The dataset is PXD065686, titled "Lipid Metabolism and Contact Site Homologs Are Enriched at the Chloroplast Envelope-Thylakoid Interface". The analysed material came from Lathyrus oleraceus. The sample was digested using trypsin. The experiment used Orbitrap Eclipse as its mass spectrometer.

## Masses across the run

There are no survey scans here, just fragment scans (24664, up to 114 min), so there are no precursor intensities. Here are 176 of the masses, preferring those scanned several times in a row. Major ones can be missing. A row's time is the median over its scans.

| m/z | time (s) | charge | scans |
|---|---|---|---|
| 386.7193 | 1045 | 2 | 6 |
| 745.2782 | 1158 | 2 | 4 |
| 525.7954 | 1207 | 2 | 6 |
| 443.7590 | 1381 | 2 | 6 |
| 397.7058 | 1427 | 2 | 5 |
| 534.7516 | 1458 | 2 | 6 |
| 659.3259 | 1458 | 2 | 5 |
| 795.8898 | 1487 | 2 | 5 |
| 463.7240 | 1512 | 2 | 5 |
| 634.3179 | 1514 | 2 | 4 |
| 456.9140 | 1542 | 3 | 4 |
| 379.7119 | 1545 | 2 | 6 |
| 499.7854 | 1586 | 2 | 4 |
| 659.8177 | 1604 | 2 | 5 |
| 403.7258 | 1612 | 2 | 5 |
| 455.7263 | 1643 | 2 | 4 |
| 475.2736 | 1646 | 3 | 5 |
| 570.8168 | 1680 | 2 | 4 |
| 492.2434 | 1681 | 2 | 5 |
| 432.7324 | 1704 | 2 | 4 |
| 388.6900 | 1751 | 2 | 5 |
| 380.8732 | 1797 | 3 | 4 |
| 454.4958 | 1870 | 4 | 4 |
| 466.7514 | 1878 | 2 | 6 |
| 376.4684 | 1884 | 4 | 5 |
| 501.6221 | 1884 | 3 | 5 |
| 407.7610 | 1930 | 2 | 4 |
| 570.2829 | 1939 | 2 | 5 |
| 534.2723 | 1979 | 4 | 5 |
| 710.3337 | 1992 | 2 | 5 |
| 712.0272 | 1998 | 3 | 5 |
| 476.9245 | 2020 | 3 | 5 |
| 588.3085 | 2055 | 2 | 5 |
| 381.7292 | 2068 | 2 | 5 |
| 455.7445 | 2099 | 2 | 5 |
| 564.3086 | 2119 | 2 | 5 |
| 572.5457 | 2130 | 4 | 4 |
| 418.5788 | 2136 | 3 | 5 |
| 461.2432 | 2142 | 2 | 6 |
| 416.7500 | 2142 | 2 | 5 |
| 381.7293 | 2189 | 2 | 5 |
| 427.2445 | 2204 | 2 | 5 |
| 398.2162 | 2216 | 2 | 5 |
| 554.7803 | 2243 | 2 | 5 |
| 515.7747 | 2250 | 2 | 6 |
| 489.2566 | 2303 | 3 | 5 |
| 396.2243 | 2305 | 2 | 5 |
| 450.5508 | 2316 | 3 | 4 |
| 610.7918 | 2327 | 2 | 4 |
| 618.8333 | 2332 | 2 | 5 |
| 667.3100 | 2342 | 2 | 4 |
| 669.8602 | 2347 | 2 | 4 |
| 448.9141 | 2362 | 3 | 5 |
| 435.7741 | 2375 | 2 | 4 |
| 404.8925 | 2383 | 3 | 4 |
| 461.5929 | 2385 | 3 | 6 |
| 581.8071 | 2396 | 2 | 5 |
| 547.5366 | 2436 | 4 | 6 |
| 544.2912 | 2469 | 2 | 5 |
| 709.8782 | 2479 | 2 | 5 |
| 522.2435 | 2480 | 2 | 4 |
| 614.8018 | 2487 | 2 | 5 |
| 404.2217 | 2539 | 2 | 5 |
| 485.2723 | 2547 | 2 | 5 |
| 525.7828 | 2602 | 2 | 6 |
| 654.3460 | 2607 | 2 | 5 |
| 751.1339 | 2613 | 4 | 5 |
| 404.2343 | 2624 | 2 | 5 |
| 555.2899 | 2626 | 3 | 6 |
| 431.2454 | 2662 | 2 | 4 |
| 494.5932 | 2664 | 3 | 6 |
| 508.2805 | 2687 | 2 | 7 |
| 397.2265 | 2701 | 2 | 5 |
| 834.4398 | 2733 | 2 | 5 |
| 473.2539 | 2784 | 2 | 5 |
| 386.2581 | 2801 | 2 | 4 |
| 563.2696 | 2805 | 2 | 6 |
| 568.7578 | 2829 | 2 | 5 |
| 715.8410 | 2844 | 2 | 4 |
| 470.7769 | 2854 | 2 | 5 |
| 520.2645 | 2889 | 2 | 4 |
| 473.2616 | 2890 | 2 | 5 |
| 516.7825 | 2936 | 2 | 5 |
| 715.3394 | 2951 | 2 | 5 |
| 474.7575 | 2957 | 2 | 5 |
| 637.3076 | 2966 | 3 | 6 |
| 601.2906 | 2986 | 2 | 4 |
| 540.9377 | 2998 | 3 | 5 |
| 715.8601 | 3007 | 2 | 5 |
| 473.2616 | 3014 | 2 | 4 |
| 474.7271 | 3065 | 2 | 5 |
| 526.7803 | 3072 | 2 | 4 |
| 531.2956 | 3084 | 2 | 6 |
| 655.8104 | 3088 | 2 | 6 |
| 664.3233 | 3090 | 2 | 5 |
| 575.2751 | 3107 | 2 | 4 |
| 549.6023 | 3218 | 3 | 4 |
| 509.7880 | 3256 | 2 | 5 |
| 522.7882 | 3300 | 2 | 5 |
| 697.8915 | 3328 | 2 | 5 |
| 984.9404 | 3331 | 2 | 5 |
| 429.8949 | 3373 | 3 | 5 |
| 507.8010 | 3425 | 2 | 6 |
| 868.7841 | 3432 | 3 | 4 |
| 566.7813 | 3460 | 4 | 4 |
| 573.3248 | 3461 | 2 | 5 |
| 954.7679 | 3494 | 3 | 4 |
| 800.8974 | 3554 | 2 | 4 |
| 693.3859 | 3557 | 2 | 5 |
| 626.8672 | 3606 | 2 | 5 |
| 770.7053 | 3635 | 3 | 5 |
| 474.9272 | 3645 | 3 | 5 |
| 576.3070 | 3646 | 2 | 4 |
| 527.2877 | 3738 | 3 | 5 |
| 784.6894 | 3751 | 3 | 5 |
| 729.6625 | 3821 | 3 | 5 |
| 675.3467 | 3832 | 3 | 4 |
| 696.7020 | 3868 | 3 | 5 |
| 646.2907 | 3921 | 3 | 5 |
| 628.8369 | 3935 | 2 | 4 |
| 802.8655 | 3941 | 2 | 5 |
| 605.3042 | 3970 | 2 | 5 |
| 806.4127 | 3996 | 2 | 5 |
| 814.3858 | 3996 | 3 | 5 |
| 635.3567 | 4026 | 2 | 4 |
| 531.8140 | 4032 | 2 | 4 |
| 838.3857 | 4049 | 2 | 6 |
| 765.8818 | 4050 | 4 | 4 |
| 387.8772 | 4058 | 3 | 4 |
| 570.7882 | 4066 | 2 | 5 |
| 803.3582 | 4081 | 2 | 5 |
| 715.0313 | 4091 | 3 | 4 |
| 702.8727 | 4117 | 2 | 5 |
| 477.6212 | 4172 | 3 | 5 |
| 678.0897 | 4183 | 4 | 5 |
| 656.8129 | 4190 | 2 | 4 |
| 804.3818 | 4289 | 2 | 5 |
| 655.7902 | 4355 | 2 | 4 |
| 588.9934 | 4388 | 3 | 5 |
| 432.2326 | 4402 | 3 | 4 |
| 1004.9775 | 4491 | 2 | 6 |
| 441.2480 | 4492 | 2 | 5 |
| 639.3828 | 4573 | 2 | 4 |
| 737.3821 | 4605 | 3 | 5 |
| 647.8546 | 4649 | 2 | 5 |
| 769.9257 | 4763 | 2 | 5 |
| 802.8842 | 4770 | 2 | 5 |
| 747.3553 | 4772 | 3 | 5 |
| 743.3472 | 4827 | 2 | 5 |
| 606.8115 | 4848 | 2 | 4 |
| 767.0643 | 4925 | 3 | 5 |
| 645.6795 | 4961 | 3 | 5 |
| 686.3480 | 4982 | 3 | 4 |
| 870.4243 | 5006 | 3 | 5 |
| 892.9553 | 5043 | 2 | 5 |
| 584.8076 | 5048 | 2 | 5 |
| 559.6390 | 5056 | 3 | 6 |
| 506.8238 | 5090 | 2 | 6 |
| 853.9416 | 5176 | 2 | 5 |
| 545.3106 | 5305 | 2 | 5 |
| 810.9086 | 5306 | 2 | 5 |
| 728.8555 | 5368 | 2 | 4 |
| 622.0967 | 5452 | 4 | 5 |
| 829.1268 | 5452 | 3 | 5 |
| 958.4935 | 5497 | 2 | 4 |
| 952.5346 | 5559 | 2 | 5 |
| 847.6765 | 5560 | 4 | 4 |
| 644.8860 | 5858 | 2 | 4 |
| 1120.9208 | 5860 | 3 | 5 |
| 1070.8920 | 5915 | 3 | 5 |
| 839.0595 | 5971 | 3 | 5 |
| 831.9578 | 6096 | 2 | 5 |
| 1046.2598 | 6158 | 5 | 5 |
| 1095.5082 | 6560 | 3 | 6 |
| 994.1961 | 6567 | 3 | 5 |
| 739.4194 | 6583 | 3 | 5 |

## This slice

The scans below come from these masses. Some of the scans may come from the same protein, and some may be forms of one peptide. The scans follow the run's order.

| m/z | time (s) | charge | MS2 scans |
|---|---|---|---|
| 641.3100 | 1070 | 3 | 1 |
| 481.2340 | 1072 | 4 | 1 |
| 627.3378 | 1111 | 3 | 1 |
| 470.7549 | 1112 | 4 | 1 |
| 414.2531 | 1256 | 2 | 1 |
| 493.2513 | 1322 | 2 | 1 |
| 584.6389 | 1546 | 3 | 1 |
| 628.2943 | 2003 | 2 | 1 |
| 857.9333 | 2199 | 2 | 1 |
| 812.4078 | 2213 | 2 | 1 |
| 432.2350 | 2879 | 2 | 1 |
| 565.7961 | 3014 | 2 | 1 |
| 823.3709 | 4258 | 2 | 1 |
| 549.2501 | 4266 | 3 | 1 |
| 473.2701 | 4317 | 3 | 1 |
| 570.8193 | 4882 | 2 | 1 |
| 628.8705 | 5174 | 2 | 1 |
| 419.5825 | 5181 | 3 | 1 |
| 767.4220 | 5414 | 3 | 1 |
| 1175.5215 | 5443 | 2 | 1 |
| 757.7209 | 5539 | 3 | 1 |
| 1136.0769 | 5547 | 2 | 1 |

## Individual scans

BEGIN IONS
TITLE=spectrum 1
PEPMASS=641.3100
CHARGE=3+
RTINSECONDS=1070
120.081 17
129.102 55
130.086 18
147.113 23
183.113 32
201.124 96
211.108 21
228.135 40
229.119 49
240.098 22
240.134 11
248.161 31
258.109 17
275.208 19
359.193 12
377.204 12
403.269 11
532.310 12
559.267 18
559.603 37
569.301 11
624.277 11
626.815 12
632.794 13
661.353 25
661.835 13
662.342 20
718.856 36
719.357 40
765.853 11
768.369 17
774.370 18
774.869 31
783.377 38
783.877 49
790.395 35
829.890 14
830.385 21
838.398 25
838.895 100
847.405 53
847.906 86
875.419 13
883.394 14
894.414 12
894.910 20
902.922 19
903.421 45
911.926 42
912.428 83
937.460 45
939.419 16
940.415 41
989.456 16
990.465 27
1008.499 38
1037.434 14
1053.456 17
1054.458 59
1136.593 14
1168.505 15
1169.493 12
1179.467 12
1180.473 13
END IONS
Putative peptide: VEQENADKAFEEEQKK
Estimated confidence: confident
Marked peaks:
imm F	120.081
y1-H2O	129.102
y1-NH3	130.086
y1	147.113
a2	201.124
b2-H2O	211.108
b2	229.119
internal-EQ-H2O	240.098
internal-EQ	258.109
y2	275.208
y3	403.269
y4	532.310
y5	661.353
y11 2+	661.835
y11 2+ isotope	662.342
y12 2+	718.856
y12 2+ isotope	719.357
y13-H2O 2+	774.370
y13-NH3 2+	774.869
y13 2+	783.377
y13 2+ isotope	783.877
y6	790.395
y14-H2O 2+	838.398
y14-NH3 2+	838.895
y14 2+	847.405
y14 2+ isotope	847.906
y15-H2O 2+	902.922
y15-NH3 2+	903.421
y15 2+	911.926
y15 2+ isotope	912.428
y7	937.460
y8	1008.499
y9	1136.593

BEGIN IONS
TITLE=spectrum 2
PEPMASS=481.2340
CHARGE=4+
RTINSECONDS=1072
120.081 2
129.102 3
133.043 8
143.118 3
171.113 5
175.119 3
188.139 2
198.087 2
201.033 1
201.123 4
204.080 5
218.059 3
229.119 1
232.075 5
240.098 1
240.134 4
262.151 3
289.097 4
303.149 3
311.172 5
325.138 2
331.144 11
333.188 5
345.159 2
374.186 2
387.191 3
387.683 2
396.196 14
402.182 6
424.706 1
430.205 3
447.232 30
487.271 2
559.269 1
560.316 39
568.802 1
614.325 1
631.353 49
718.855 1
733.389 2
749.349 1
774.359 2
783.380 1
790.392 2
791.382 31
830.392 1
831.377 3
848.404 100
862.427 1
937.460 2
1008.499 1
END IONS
The same neutral mass as scan 1, at another charge and at about the same time. Recurring here: scan 1's b2, y6, y7, y8, y12 2+ and y13 2+.
Putative peptide: VEQENADKAFEEEQKK
Estimated confidence: fairly confident
Marked peaks:
imm F	120.081
y1-H2O	129.102
a2	201.123
b2	229.119
y6-NH3 2+	387.191
y9 2+	568.802
y12 2+	718.855
y13 2+	783.380
y6	790.392
y7	937.460
y8	1008.499

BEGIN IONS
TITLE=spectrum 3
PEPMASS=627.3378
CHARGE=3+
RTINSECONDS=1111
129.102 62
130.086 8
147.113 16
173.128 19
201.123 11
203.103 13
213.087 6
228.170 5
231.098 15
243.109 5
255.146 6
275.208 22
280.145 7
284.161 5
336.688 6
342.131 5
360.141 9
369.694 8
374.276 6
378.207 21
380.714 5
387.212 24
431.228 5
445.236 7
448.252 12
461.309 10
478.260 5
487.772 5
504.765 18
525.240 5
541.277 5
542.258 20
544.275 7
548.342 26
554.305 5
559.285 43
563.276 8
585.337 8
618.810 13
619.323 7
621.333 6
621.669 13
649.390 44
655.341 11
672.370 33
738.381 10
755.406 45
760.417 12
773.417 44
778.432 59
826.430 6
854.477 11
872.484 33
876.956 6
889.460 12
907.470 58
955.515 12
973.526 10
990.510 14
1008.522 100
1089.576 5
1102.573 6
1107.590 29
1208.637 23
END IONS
Putative peptide: KTSNQLTVTEETSSVKK
Estimated confidence: confident
Marked peaks:
y1-H2O	129.102
y1-NH3	130.086
y1	147.113
internal-TV-CO	173.128
internal-TV	201.123
internal-TE-CO	203.103
internal-TE-H2O	213.087
internal-VK	228.170
internal-TE	231.098
internal-NQ	243.109
y2	275.208
b5 2+	280.145
b6 2+	336.688
internal-TEE-H2O	342.131
internal-TEE	360.141
y3	374.276
b7-H2O 2+	378.207
y7-H2O 2+	380.714
b7 2+	387.212
b4	431.228
y8-H2O 2+	445.236
y4	461.309
b9-H2O 2+	478.260
y9 2+	504.765
b5-H2O	541.277
b5-NH3	542.258
y5	548.342
b5	559.285
parent-H2O 3+	621.333
parent-H2O 3+ isotope	621.669
y6	649.390
b6-NH3	655.341
b6	672.370
b7-H2O	755.406
y7-H2O	760.417
b7	773.417
y7	778.432
b8-H2O	854.477
b8	872.484
y8-H2O	889.460
y8	907.470
b9-H2O	955.515
b9	973.526
y9-H2O	990.510
y9	1008.522
y10-H2O	1089.576
b10	1102.573
y10	1107.590
y11	1208.637

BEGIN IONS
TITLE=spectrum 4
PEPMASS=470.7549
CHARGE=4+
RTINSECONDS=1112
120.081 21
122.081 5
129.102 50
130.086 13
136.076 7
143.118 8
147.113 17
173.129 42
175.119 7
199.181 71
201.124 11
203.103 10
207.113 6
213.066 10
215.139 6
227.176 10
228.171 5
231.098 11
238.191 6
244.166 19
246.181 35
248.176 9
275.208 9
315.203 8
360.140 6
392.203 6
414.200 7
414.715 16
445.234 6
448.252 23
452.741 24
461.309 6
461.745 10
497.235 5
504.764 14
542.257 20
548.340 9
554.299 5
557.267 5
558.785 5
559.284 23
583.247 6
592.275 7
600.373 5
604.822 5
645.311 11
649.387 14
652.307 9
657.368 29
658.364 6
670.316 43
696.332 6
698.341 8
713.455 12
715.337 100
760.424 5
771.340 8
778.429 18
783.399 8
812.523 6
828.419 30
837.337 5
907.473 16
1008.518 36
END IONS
Same neutral mass as scan 3, at another charge and at about the same time. Recurring here: scan 3's y2, y4, y5, y6, y7, y8, y9 and y9 2+.
Putative peptide: KTSNQLTVTEETSSVKK
Estimated confidence: confident
Marked peaks:
y1-H2O	129.102
y1-NH3	130.086
y1	147.113
b4-H2O 2+	207.113
y2	275.208
internal-TEE	360.140
b4-NH3	414.200
y8-H2O 2+	445.234
y4	461.309
y9 2+	504.764
b5-NH3	542.257
y5	548.340
y10 2+	554.299
b5	559.284
y11 2+	604.822
y6	649.387
y7-H2O	760.424
y7	778.429
y8	907.473
y9	1008.518
Probably co-isolated: KVIITAPAK (2+), giving b2 228.171, y3 315.203, y6 600.373, y7 713.455, y8 812.523

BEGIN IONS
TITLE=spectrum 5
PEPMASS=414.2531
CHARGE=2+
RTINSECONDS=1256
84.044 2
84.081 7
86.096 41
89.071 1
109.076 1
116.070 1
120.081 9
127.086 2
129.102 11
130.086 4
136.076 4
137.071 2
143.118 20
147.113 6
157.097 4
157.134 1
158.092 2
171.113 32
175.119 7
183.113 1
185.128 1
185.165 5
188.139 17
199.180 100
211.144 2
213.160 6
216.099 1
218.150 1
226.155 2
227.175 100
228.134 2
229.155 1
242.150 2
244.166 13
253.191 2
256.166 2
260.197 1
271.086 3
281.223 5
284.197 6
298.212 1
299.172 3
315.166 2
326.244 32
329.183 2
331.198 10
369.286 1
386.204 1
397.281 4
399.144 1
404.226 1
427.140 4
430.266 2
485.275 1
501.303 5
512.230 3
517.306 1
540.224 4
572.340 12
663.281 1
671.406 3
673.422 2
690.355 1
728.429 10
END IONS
Putative peptide: VGVAAVSPK
Estimated confidence: confident
Marked peaks:
imm K-NH3	84.081
a2	129.102
y1-NH3	130.086
y1	147.113
b2	157.097
y2-H2O	226.155
y5-H2O 2+	242.150
y2	244.166
b3	256.166
y3	331.198
y4	430.266
y5	501.303
y6	572.340
y7	671.406
y8	728.429

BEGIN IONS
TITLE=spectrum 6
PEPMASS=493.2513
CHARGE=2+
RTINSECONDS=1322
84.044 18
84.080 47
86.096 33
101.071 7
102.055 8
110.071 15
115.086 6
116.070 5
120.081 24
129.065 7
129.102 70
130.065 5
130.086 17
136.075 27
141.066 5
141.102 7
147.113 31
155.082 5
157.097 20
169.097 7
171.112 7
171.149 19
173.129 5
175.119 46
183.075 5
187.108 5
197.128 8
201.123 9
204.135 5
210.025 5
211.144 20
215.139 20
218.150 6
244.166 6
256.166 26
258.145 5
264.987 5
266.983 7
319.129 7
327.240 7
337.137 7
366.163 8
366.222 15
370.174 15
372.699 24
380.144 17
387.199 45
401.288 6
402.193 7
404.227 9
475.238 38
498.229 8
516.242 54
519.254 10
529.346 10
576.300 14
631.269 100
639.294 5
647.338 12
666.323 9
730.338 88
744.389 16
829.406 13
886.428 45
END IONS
Putative peptide: VGVVDEPDR
Estimated confidence: confident
Marked peaks:
imm E-H2O	84.044
imm E	102.055
a2	129.102
b2	157.097
y1	175.119
b3	256.166
y3-NH3	370.174
y3	387.199
y4-H2O	498.229
y4	516.242
y5	631.269
y6	730.338
y7	829.406
y8	886.428

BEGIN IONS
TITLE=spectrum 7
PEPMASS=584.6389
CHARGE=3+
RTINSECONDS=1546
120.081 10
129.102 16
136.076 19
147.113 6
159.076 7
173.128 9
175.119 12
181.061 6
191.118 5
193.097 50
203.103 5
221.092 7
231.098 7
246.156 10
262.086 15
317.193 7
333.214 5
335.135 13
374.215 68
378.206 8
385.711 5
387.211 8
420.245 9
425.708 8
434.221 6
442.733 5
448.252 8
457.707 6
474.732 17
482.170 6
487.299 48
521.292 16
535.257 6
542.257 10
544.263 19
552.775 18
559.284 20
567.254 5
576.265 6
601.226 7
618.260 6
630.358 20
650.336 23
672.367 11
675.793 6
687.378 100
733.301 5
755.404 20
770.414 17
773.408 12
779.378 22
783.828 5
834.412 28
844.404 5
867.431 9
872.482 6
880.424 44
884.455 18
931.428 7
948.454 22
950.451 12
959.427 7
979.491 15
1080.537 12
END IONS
Against scan 4, the neutral mass is about 128.10 Da lighter. The peaks in common include scan 4's b5 and y1. Shifted by that mass: scan 4's y4 to 333.214 (y3 here), y5 to 420.245 (y4 here), y6 to 521.292 (y5 here), y7 to 650.336 (y6 here), y8 to 779.378 (y7 here).
Putative peptide: KTSNQLTVTEETSSVK
Estimated confidence: confident
Marked peaks:
y1-H2O	129.102
y1	147.113
y3	333.214
b7-H2O 2+	378.206
b7 2+	387.211
y4	420.245
y5	521.292
b5-NH3	542.257
b5	559.284
y6	650.336
b6	672.367
b7-H2O	755.404
b7	773.408
y7	779.378
b8	872.482
y8	880.424
y9	979.491
y10	1080.537

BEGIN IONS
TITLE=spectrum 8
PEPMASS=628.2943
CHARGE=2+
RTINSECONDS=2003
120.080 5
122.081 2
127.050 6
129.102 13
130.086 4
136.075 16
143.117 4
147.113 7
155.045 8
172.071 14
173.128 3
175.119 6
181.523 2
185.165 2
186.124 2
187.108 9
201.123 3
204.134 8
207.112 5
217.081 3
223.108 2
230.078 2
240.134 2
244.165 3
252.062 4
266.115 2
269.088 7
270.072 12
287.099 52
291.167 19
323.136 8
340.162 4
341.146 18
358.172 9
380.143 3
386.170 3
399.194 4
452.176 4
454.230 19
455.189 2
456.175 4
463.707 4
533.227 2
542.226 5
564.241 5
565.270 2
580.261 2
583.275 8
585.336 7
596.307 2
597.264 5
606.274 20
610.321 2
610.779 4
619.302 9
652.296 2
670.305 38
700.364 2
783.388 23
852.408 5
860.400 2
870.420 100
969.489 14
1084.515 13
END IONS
Putative peptide: GNDVSLSEYSGK
Estimated confidence: confident
Marked peaks:
y1-H2O	129.102
y1-NH3	130.086
imm Y	136.075
y1	147.113
b2-NH3	155.045
b2	172.071
internal-SL-CO	173.128
y2-H2O	186.124
y2-NH3	187.108
internal-SL	201.123
y2	204.134
internal-SE	217.081
internal-ND	230.078
b3-H2O	269.088
b3-NH3	270.072
b3	287.099
y3	291.167
a4	358.172
internal-SEY	380.143
b4	386.170
y4	454.230
b5-H2O	455.189
b5-NH3	456.175
y5	583.275
y6-H2O	652.296
y6	670.305
y7	783.388
y8-H2O	852.408
y8	870.420
y9	969.489
y10	1084.515

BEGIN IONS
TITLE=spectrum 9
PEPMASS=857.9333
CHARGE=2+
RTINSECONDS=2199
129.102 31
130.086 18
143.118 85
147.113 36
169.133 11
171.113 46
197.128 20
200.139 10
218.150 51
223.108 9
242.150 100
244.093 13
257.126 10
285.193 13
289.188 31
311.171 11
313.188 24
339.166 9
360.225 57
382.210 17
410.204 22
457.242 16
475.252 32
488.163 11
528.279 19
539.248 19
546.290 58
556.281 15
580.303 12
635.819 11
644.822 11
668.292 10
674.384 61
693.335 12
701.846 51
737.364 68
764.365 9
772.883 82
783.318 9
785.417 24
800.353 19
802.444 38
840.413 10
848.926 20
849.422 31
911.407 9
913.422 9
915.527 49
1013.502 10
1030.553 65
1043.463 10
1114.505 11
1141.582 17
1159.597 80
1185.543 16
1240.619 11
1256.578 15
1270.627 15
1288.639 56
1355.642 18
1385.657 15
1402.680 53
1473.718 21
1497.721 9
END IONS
Putative peptide: GLAANEEDLQKADAAAK
Estimated confidence: confident
Marked peaks:
y1-H2O	129.102
y1-NH3	130.086
a2	143.118
y1	147.113
b2	171.113
y2-H2O	200.139
y2	218.150
b3	242.150
internal-NE	244.093
internal-AAN	257.126
a4	285.193
y3	289.188
b4	313.188
y4	360.225
b5-NH3	410.204
y5-H2O	457.242
y5	475.252
internal-NEED	488.163
y6-H2O	528.279
b6-NH3	539.248
y6	546.290
y11 2+	580.303
y12-H2O 2+	635.819
y12 2+	644.822
b7-NH3	668.292
y7	674.384
y13-NH3 2+	693.335
y13 2+	701.846
y14 2+	737.364
y15-NH3 2+	764.365
y15 2+	772.883
b8-NH3	783.318
y8-NH3	785.417
y8	802.444
parent-H2O 2+	848.926
parent-NH3 2+	849.422
b9	913.422
y9	915.527
y10	1030.553
y11-H2O	1141.582
y11	1159.597
b12	1240.619
y12-H2O	1270.627
y12	1288.639
b13	1355.642
y13-NH3	1385.657
y13	1402.680
y14	1473.718
b15	1497.721

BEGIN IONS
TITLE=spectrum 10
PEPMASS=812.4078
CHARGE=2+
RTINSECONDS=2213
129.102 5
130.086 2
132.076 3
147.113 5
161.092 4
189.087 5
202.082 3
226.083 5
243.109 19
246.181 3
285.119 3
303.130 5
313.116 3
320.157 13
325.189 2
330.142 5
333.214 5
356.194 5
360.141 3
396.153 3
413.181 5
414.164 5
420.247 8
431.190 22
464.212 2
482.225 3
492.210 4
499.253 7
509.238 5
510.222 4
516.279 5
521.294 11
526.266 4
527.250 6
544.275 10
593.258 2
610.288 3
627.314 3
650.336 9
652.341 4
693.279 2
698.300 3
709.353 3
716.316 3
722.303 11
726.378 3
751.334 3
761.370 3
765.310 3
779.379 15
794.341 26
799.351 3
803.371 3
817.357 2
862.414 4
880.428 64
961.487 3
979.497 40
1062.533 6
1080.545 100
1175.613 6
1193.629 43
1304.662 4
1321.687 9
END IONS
Against scan 7, this peptide measures about 128.09 Da lighter. Shared peaks include that scan's y3, y4, y5, y6, y7, y8, y9 and y10. Moved by the same mass: scan 7's b5 to 431.190 (b4 here), b6 to 544.275 (b5 here).
Putative peptide: TSNQLTVTEETSSVK
Estimated confidence: confident
Marked peaks:
y1-H2O	129.102
y1-NH3	130.086
y1	147.113
a2	161.092
b2	189.087
internal-SN	202.082
internal-NQ	243.109
y2	246.181
b3-H2O	285.119
b3	303.130
internal-SNQ	330.142
y3	333.214
internal-NQL	356.194
internal-TEE	360.141
b4-H2O	413.181
b4-NH3	414.164
y4	420.247
b4	431.190
a5	516.279
y5	521.294
b5-H2O	526.266
b5-NH3	527.250
b5	544.275
b6-H2O	627.314
y6	650.336
y12-H2O 2+	652.341
b7-H2O	726.378
y7-H2O	761.370
y7	779.379
y8-H2O	862.414
y8	880.428
y9-H2O	961.487
y9	979.497
y10-H2O	1062.533
y10	1080.545
y11-H2O	1175.613
y11	1193.629
y12-NH3	1304.662
y12	1321.687

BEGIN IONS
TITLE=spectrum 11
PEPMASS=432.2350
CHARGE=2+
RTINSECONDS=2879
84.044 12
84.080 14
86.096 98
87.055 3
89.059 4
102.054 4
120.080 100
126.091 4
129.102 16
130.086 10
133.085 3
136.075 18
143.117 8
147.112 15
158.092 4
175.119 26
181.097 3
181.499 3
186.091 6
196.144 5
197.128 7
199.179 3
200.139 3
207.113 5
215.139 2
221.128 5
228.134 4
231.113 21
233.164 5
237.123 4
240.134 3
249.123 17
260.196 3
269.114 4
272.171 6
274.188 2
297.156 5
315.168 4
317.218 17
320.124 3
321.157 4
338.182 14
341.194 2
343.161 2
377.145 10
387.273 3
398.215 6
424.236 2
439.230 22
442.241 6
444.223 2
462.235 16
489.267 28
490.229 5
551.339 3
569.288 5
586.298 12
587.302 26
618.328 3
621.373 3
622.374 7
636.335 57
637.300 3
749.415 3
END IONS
Putative peptide: GGIFGDGIK
Estimated confidence: fairly confident
Marked peaks:
imm K-NH3	84.080
imm L/I	86.096
a2	87.055
imm F	120.080
y1-H2O	129.102
y1-NH3	130.086
y1	147.112
a3	200.139
b3	228.134
y2	260.196
y3	317.218
internal-FGD	320.124
internal-GDGI	343.161
internal-FGDG	377.145
y5	489.267
y6-H2O	618.328
y6	636.335
y7	749.415

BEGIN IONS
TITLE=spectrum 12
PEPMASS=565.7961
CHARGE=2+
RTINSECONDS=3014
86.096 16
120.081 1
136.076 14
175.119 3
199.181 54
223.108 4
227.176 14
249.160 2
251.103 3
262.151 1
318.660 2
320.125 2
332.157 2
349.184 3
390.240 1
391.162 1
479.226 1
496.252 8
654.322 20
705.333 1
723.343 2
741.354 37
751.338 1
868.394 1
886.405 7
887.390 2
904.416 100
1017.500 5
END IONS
Putative peptide: LIYSSAFSSR
Estimated confidence: confident
Marked peaks:
imm L/I	86.096
imm F	120.081
imm Y	136.076
y1	175.119
a2	199.181
internal-YS-CO	223.108
b2	227.176
internal-YS	251.103
y2	262.151
y6-H2O 2+	318.660
y3-NH3	332.157
y3	349.184
b3	390.240
y4-NH3	479.226
y4	496.252
y6	654.322
y7-H2O	723.343
y7	741.354
y8-H2O	886.405
y8-NH3	887.390
y8	904.416
y9	1017.500

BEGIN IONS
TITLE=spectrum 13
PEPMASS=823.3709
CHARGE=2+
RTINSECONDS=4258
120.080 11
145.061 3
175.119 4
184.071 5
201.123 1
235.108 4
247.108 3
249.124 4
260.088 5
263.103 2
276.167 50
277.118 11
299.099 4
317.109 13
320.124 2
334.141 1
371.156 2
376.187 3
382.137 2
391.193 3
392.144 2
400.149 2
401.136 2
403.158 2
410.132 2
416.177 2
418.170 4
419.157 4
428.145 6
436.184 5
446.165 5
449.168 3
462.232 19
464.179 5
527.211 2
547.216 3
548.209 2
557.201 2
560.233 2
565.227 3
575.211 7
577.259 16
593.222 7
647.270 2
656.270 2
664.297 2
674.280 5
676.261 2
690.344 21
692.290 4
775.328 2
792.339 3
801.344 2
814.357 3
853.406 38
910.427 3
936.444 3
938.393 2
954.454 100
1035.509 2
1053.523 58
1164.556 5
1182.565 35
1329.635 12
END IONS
Putative peptide: GSGDFEVTYLDADTR
Estimated confidence: confident
Marked peaks:
imm F	120.080
b2	145.061
y1	175.119
b3-H2O	184.071
internal-VT	201.123
internal-DF-CO	235.108
internal-FE-CO	249.124
internal-SGD	260.088
internal-DF	263.103
y2	276.167
internal-FE	277.118
b4-H2O	299.099
b4	317.109
internal-GDF	320.124
internal-FEV	376.187
y3	391.193
internal-DFE	392.144
a5	436.184
b5-H2O	446.165
internal-GDFE	449.168
y4	462.232
b5	464.179
y5-NH3	560.233
a6	565.227
b6-H2O	575.211
y5	577.259
b6	593.222
a7	664.297
b7-H2O	674.280
y6	690.344
b7	692.290
b8-H2O	775.328
y7	853.406
y8-H2O	936.444
b9-H2O	938.393
y8	954.454
y9-H2O	1035.509
y9	1053.523
y10-H2O	1164.556
y10	1182.565
y11	1329.635

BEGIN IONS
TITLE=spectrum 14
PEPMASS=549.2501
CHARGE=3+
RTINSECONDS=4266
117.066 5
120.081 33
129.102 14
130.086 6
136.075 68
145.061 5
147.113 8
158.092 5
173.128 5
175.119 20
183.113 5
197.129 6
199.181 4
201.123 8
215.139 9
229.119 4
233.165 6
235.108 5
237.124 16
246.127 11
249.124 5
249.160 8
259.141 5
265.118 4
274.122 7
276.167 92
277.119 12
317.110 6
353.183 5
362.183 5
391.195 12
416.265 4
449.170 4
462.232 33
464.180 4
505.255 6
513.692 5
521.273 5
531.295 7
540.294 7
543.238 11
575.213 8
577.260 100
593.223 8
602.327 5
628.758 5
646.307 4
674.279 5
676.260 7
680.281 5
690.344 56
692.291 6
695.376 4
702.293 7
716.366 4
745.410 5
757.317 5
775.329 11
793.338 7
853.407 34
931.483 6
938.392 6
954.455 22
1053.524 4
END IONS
Same neutral mass as scan 13, at another charge and at about the same time. The peaks in common include that scan's y2, y3, y4, y5, y6, y7, y8 and y9.
Putative peptide: GSGDFEVTYLDADTR
Estimated confidence: confident
Marked peaks:
a2	117.066
imm F	120.081
imm Y	136.075
b2	145.061
y1-NH3	158.092
internal-VT-CO	173.128
y1	175.119
internal-VT-H2O	183.113
internal-VT	201.123
internal-EV	229.119
internal-TY-CO	237.124
internal-FE-CO	249.124
y2-NH3	259.141
internal-TY	265.118
y2	276.167
internal-FE	277.119
b4	317.110
y3	391.195
internal-GDFE	449.170
y4	462.232
b5	464.180
b6-H2O	575.213
y5	577.260
b6	593.223
b7-H2O	674.279
y6	690.344
b7	692.291
b8-H2O	775.329
b8	793.338
y7	853.407
b9-H2O	938.392
y8	954.455
y9	1053.524

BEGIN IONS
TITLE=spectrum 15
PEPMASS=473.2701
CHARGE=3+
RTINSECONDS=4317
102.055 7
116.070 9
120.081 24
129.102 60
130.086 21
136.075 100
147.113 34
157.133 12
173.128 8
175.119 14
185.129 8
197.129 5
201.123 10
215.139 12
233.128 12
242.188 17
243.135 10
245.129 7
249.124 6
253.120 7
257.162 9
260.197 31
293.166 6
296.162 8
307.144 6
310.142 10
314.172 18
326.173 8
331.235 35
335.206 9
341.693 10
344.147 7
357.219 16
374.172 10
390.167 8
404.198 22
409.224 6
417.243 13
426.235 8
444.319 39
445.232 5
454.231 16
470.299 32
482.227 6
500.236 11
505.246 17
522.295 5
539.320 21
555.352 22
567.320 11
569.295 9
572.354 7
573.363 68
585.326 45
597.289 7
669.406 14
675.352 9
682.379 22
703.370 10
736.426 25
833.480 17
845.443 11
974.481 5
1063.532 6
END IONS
Putative peptide: IKLDDPYEIALK
Estimated confidence: confident
Marked peaks:
imm E	102.055
y1-H2O	129.102
y1-NH3	130.086
imm Y	136.075
y1	147.113
internal-IA-CO	157.133
internal-IA	185.129
internal-EI-CO	215.139
b2	242.188
internal-EI	243.135
y2	260.197
b5 2+	293.166
internal-EIA-H2O	296.162
internal-EIA	314.172
y3	331.235
b6 2+	341.693
internal-LDD	344.147
internal-PYE	390.167
y7 2+	417.243
y4	444.319
b4	470.299
y5-H2O	555.352
b5-H2O	567.320
y5	573.363
b5	585.326
b6	682.379
y6	736.426
y7	833.480
b7	845.443
b8	974.481
y9	1063.532

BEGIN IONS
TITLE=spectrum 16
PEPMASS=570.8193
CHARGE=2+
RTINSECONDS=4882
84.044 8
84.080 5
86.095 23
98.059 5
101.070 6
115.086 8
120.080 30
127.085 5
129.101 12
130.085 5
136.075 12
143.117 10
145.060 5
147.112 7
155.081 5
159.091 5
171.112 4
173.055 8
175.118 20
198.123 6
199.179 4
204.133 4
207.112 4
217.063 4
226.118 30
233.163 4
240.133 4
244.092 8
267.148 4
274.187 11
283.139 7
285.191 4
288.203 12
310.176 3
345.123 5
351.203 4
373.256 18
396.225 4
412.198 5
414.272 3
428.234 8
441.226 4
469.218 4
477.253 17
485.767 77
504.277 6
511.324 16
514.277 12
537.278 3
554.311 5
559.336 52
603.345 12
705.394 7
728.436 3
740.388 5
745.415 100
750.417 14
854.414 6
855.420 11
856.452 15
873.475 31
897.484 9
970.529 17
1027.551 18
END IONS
Putative peptide: LGPQWWVVR
Estimated confidence: confident
Marked peaks:
imm Q-NH3	84.044
imm L/I	86.095
imm Q	101.070
internal-GP-CO	127.085
a2	143.117
internal-GP	155.081
imm W	159.091
b2	171.112
y1	175.118
internal-PQ-CO	198.123
internal-PQ	226.118
y2	274.187
internal-GPQ	283.139
y3	373.256
b4	396.225
internal-PQW	412.198
internal-GPQW	469.218
y7-NH3 2+	477.253
y7 2+	485.767
y8 2+	514.277
y4	559.336
y5	745.415
y6-NH3	856.452
y6	873.475
y7	970.529
y8	1027.551
Probably co-isolated: DGAFFVTDLR (2+), giving b2 173.055, b3 244.092, y2 288.203, y4 504.277, y5 603.345, y6 750.417, y7 897.484

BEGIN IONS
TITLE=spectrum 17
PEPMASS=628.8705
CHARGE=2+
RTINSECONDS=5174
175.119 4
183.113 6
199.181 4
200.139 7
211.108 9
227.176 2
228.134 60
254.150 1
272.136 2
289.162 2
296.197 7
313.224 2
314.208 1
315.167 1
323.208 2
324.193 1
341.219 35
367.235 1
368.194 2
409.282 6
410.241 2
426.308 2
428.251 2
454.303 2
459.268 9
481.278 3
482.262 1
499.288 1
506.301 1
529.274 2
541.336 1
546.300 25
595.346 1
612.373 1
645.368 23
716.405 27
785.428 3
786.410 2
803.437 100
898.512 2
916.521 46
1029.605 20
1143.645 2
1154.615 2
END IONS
Putative peptide: LNLLSAVSGLNR
Estimated confidence: confident
Marked peaks:
y1	175.119
internal-LL-CO	199.181
a2	200.139
b2-NH3	211.108
internal-LL	227.176
b2	228.134
y2-NH3	272.136
y2	289.162
internal-LLS-H2O	296.197
a3	313.224
internal-LLS	314.208
internal-AVSG	315.167
b3-H2O	323.208
b3-NH3	324.193
b3	341.219
a4	426.308
internal-NLLS	428.251
b4	454.303
y4	459.268
y10-H2O 2+	506.301
y5-NH3	529.274
b5	541.336
y5	546.300
b6-NH3	595.346
b6	612.373
y6	645.368
y7	716.405
y8-H2O	785.428
y8-NH3	786.410
y8	803.437
y9-H2O	898.512
y9	916.521
y10	1029.605
y11	1143.645

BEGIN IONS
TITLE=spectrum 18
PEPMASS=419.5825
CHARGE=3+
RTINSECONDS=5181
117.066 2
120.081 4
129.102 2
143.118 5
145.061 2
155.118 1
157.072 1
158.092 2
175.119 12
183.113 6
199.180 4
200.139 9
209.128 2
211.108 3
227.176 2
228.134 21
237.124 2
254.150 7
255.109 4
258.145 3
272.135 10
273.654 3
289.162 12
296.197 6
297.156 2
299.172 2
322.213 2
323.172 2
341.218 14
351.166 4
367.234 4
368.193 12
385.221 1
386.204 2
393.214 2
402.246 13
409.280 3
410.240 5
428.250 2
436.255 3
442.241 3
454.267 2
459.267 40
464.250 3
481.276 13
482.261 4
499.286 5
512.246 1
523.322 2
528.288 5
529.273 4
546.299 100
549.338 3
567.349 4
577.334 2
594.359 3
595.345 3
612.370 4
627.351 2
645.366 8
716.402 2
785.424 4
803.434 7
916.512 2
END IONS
The same neutral mass as scan 17, in a different charge state and at about the same time. Shared peaks include that scan's y1, y2, y4, y5, y6, y7, y8 and y9.
Putative peptide: LNLLSAVSGLNR
Estimated confidence: confident
Marked peaks:
internal-SG-CO	117.066
internal-SG	145.061
y1-NH3	158.092
y1	175.119
internal-LL-CO	199.180
a2	200.139
b2-NH3	211.108
internal-LL	227.176
b2	228.134
internal-SAV	258.145
y2-NH3	272.135
y5 2+	273.654
y2	289.162
b3	341.218
y3-NH3	385.221
y8-H2O 2+	393.214
y3	402.246
internal-NLLS	428.250
y4-NH3	442.241
y4	459.267
b5-H2O	523.322
y5-H2O	528.288
y5-NH3	529.273
y5	546.299
b6-H2O	594.359
b6-NH3	595.345
b6	612.370
y6-H2O	627.351
y6	645.366
y7	716.402
y8-H2O	785.424
y8	803.434
y9	916.512

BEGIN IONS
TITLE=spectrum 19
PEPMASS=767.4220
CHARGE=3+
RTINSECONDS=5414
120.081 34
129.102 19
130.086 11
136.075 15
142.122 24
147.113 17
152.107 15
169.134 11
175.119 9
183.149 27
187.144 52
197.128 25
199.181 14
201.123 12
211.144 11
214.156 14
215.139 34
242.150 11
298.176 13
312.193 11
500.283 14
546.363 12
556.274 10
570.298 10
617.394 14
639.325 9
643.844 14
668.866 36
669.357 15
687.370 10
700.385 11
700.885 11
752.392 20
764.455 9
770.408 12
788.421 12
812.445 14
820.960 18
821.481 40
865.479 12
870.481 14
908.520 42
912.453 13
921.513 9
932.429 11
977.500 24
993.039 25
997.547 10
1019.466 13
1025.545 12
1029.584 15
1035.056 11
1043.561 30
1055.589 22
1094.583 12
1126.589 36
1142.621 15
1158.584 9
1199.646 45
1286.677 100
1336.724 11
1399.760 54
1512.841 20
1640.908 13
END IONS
Putative peptide: LTTGSTVQIISGSFSGFAGTLKK
Estimated confidence: confident
Marked peaks:
imm F	120.081
y1-H2O	129.102
y1-NH3	130.086
y1	147.113
a2	187.144
b2-H2O	197.128
internal-TV	201.123
internal-QI-CO	214.156
b2	215.139
internal-QI	242.150
b3-H2O	298.176
y5	546.363
y6	617.394
y13 2+	643.844
y14 2+	700.385
y14 2+ isotope	700.885
y7	764.455
b8-H2O	770.408
b8	788.421
y16-NH3 2+	812.445
y16 2+	820.960
y8	821.481
y17 2+	870.481
y9	908.520
y20 2+	993.039
b10-NH3	997.547
y21-NH3 2+	1035.056
y21 2+	1043.561
y10	1055.589
y11	1142.621
y12	1199.646
y13	1286.677
y14	1399.760
y15	1512.841
y16	1640.908

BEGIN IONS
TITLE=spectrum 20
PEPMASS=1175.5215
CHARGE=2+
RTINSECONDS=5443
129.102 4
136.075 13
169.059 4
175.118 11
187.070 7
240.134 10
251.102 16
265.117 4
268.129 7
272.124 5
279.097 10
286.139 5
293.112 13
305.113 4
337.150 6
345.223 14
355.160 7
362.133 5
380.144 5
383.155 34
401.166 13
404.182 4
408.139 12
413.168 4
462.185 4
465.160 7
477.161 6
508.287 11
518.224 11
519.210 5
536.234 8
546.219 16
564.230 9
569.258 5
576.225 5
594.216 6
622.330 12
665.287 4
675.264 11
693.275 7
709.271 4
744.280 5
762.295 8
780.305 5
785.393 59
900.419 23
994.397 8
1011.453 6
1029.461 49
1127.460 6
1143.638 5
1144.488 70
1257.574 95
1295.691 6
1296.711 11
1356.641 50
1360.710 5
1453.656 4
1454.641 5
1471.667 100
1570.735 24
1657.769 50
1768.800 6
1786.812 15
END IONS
Putative peptide: EGVDYESVDVLDEDYNYGLR
Estimated confidence: confident
Marked peaks:
imm Y	136.075
b2-H2O	169.059
y1	175.118
b2	187.070
internal-DY-CO	251.102
internal-YE-CO	265.117
b3-H2O	268.129
internal-GVD	272.124
internal-DY	279.097
b3	286.139
internal-YE	293.112
y3	345.223
internal-YES-H2O	362.133
internal-YES	380.144
b4-H2O	383.155
b4	401.166
internal-DYE	408.139
y4	508.287
a5	536.234
b5-H2O	546.219
b5	564.230
y5	622.330
b6-H2O	675.264
b6	693.275
b7-H2O	762.295
b7	780.305
y6	785.393
y7	900.419
b9	994.397
y8-H2O	1011.453
y8	1029.461
y9-NH3	1127.460
y9	1144.488
y10	1257.574
y11	1356.641
y12-H2O	1453.656
y12-NH3	1454.641
y12	1471.667
y13	1570.735
y14	1657.769
y15-H2O	1768.800
y15	1786.812

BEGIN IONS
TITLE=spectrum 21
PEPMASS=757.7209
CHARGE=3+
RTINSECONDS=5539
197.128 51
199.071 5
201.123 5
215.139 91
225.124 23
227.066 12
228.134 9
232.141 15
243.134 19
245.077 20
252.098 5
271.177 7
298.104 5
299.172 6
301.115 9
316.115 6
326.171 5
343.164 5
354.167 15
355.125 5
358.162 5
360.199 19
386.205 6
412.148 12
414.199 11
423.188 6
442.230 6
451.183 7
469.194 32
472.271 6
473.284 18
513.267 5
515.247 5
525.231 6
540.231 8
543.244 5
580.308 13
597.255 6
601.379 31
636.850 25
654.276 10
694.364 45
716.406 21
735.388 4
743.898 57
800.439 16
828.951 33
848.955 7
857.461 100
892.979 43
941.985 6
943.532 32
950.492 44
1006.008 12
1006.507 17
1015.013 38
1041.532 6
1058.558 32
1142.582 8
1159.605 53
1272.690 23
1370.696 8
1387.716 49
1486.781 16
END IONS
Putative peptide: ELEDAGGLVDLTDNLDKLQGR
Estimated confidence: confident
Marked peaks:
a2	215.139
b2-H2O	225.124
internal-ED-H2O	227.066
internal-NL	228.134
y2	232.141
b2	243.134
internal-ED	245.077
internal-EDA-H2O	298.104
internal-LQG	299.172
internal-DAGG	301.115
internal-EDA	316.115
internal-DNL	343.164
b3-H2O	354.167
internal-LED	358.162
y3	360.199
b4-H2O	469.194
y8 2+	472.271
y4	473.284
b5-H2O	540.231
y10 2+	580.308
b6-H2O	597.255
y5	601.379
y11 2+	636.850
b7-H2O	654.276
y12 2+	694.364
y6	716.406
y13-NH3 2+	735.388
y13 2+	743.898
y14 2+	800.439
y15 2+	828.951
y16-NH3 2+	848.955
y16 2+	857.461
y17 2+	892.979
y18-NH3 2+	941.985
y8	943.532
y18 2+	950.492
y19-H2O 2+	1006.008
y19-NH3 2+	1006.507
y19 2+	1015.013
y9-NH3	1041.532
y9	1058.558
y10-NH3	1142.582
y10	1159.605
y11	1272.690
y12-NH3	1370.696
y12	1387.716
y13	1486.781

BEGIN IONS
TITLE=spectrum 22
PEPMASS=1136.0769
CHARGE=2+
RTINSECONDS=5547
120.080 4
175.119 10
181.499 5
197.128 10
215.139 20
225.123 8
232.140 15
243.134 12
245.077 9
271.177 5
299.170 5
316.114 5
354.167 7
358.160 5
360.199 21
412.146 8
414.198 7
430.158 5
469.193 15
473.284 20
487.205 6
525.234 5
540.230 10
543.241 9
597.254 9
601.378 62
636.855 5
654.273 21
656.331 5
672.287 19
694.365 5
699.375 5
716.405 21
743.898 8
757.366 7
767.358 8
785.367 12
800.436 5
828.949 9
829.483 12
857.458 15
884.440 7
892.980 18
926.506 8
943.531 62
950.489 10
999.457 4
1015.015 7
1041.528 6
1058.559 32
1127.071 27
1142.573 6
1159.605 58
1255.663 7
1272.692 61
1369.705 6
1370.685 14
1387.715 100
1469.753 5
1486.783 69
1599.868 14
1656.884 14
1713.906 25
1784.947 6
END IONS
Same neutral mass as scan 21, in a different charge state and at about the same time. Shared peaks include scan 21's y13, y13 2+, y14 2+, y15 2+, y16 2+, y17 2+, y18 2+ and y19 2+.
Putative peptide: ELEDAGGLVDLTDNLDKLQGR
Estimated confidence: confident
Marked peaks:
y1	175.119
a2	215.139
b2-H2O	225.123
y2	232.140
b2	243.134
internal-ED	245.077
internal-LQG	299.170
internal-EDA	316.114
b3-H2O	354.167
internal-LED	358.160
y3	360.199
b4-H2O	469.193
y4	473.284
b4	487.205
b5-H2O	540.230
b6-H2O	597.254
y5	601.378
y11 2+	636.855
b7-H2O	654.273
b7	672.287
y12 2+	694.365
y6-NH3	699.375
y6	716.405
y13 2+	743.898
b8-H2O	767.358
b8	785.367
y14 2+	800.436
y15 2+	828.949
y7	829.483
y16 2+	857.458
b9	884.440
y17 2+	892.980
y8-NH3	926.506
y8	943.531
y18 2+	950.489
b10	999.457
y19 2+	1015.015
y9-NH3	1041.528
y9	1058.559
parent-H2O 2+	1127.071
y10-NH3	1142.573
y10	1159.605
y11-NH3	1255.663
y11	1272.692
y12-H2O	1369.705
y12-NH3	1370.685
y12	1387.715
y13-NH3	1469.753
y13	1486.783
y14	1599.868
y15	1656.884
y16	1713.906
y17	1784.947

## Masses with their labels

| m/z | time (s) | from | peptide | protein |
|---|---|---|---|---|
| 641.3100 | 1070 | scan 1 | VEQENADKAFEEEQKK | NusG-like N-terminal domain-containing protein (A0A9D5A1E2) |
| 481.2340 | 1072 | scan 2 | VEQENADKAFEEEQKK | NusG-like N-terminal domain-containing protein (A0A9D5A1E2) |
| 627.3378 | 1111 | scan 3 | KTSNQLTVTEETSSVKK | NusG-like N-terminal domain-containing protein (A0A9D5A1E2) |
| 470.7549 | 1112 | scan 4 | KTSNQLTVTEETSSVKK | NusG-like N-terminal domain-containing protein (A0A9D5A1E2) |
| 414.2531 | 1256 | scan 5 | VGVAAVSPK | Chlorophyll a-b binding protein, chloroplastic (A0A9D5BRN9) |
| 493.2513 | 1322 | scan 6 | VGVVDEPDR | Bifunctional monothiol glutaredoxin-S16 (A0A9D4VYI3) |
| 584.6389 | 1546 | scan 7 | KTSNQLTVTEETSSVK | NusG-like N-terminal domain-containing protein (A0A9D5A1E2) |
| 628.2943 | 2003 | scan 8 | GNDVSLSEYSGK | Glutathione peroxidase (A0A9D4ZU71) |
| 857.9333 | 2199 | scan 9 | GLAANEEDLQKADAAAK | Plastid-lipid-associated protein 6 (A0A9D5A532) |
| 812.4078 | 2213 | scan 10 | TSNQLTVTEETSSVK | NusG-like N-terminal domain-containing protein (A0A9D5A1E2) |
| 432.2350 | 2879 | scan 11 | GGIFGDGIK | Glutathione peroxidase (A0A9D4ZU71) |
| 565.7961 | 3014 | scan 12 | LIYSSAFSSR | Plastid-lipid-associated protein 6 (A0A9D5A532) |
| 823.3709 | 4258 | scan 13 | GSGDFEVTYLDADTR | Plastid-lipid-associated protein 6 (A0A9D5A532) |
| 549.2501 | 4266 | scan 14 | GSGDFEVTYLDADTR | Plastid-lipid-associated protein 6 (A0A9D5A532) |
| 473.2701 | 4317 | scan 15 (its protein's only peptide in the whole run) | IKLDDPYEIALK | J domain-containing protein (A0A9D4VXD5) (rests on one peptide) |
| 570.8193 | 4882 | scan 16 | LGPQWWVVR | NusG-like N-terminal domain-containing protein (A0A9D5A1E2) |
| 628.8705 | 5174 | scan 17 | LNLLSAVSGLNR | Plastid-lipid-associated protein 6 (A0A9D5A532) |
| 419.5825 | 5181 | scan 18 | LNLLSAVSGLNR | Plastid-lipid-associated protein 6 (A0A9D5A532) |
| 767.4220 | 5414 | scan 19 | LTTGSTVQIISGSFSGFAGTLKK | NusG-like N-terminal domain-containing protein (A0A9D5A1E2) |
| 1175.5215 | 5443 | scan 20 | EGVDYESVDVLDEDYNYGLR | Bifunctional monothiol glutaredoxin-S16 (A0A9D4VYI3) |
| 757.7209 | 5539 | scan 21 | ELEDAGGLVDLTDNLDKLQGR | Plastid-lipid-associated protein 6 (A0A9D5A532) |
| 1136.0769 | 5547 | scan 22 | ELEDAGGLVDLTDNLDKLQGR | Plastid-lipid-associated protein 6 (A0A9D5A532) |

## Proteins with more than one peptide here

- Scans 1, 2, 3, 4, 7, 10, 16 and 19: 6 peptides of NusG-like N-terminal domain-containing protein (KIW84_076627, A0A9D5A1E2). These scans cover residues 97-105, 216-231, 262-278 and 282-304 of its 337 residues.
- Scans 6 and 20: 2 peptides of Bifunctional monothiol glutaredoxin-S16 (KIW84_076692, A0A9D4VYI3). These scans cover residues 131-139 and 235-254 of its 297 residues.
- Scans 8 and 11: 2 peptides of Glutathione peroxidase (KIW84_070258, A0A9D4ZU71). These scans cover residues 48-59 and 150-158 of its 195 residues.
- Scans 9, 12, 13, 14, 17, 18, 21 and 22: 5 peptides of Plastid-lipid-associated protein 6 (KIW84_063637, A0A9D5A532). These scans cover residues 77-126, 129-138 and 243-257 of its 272 residues.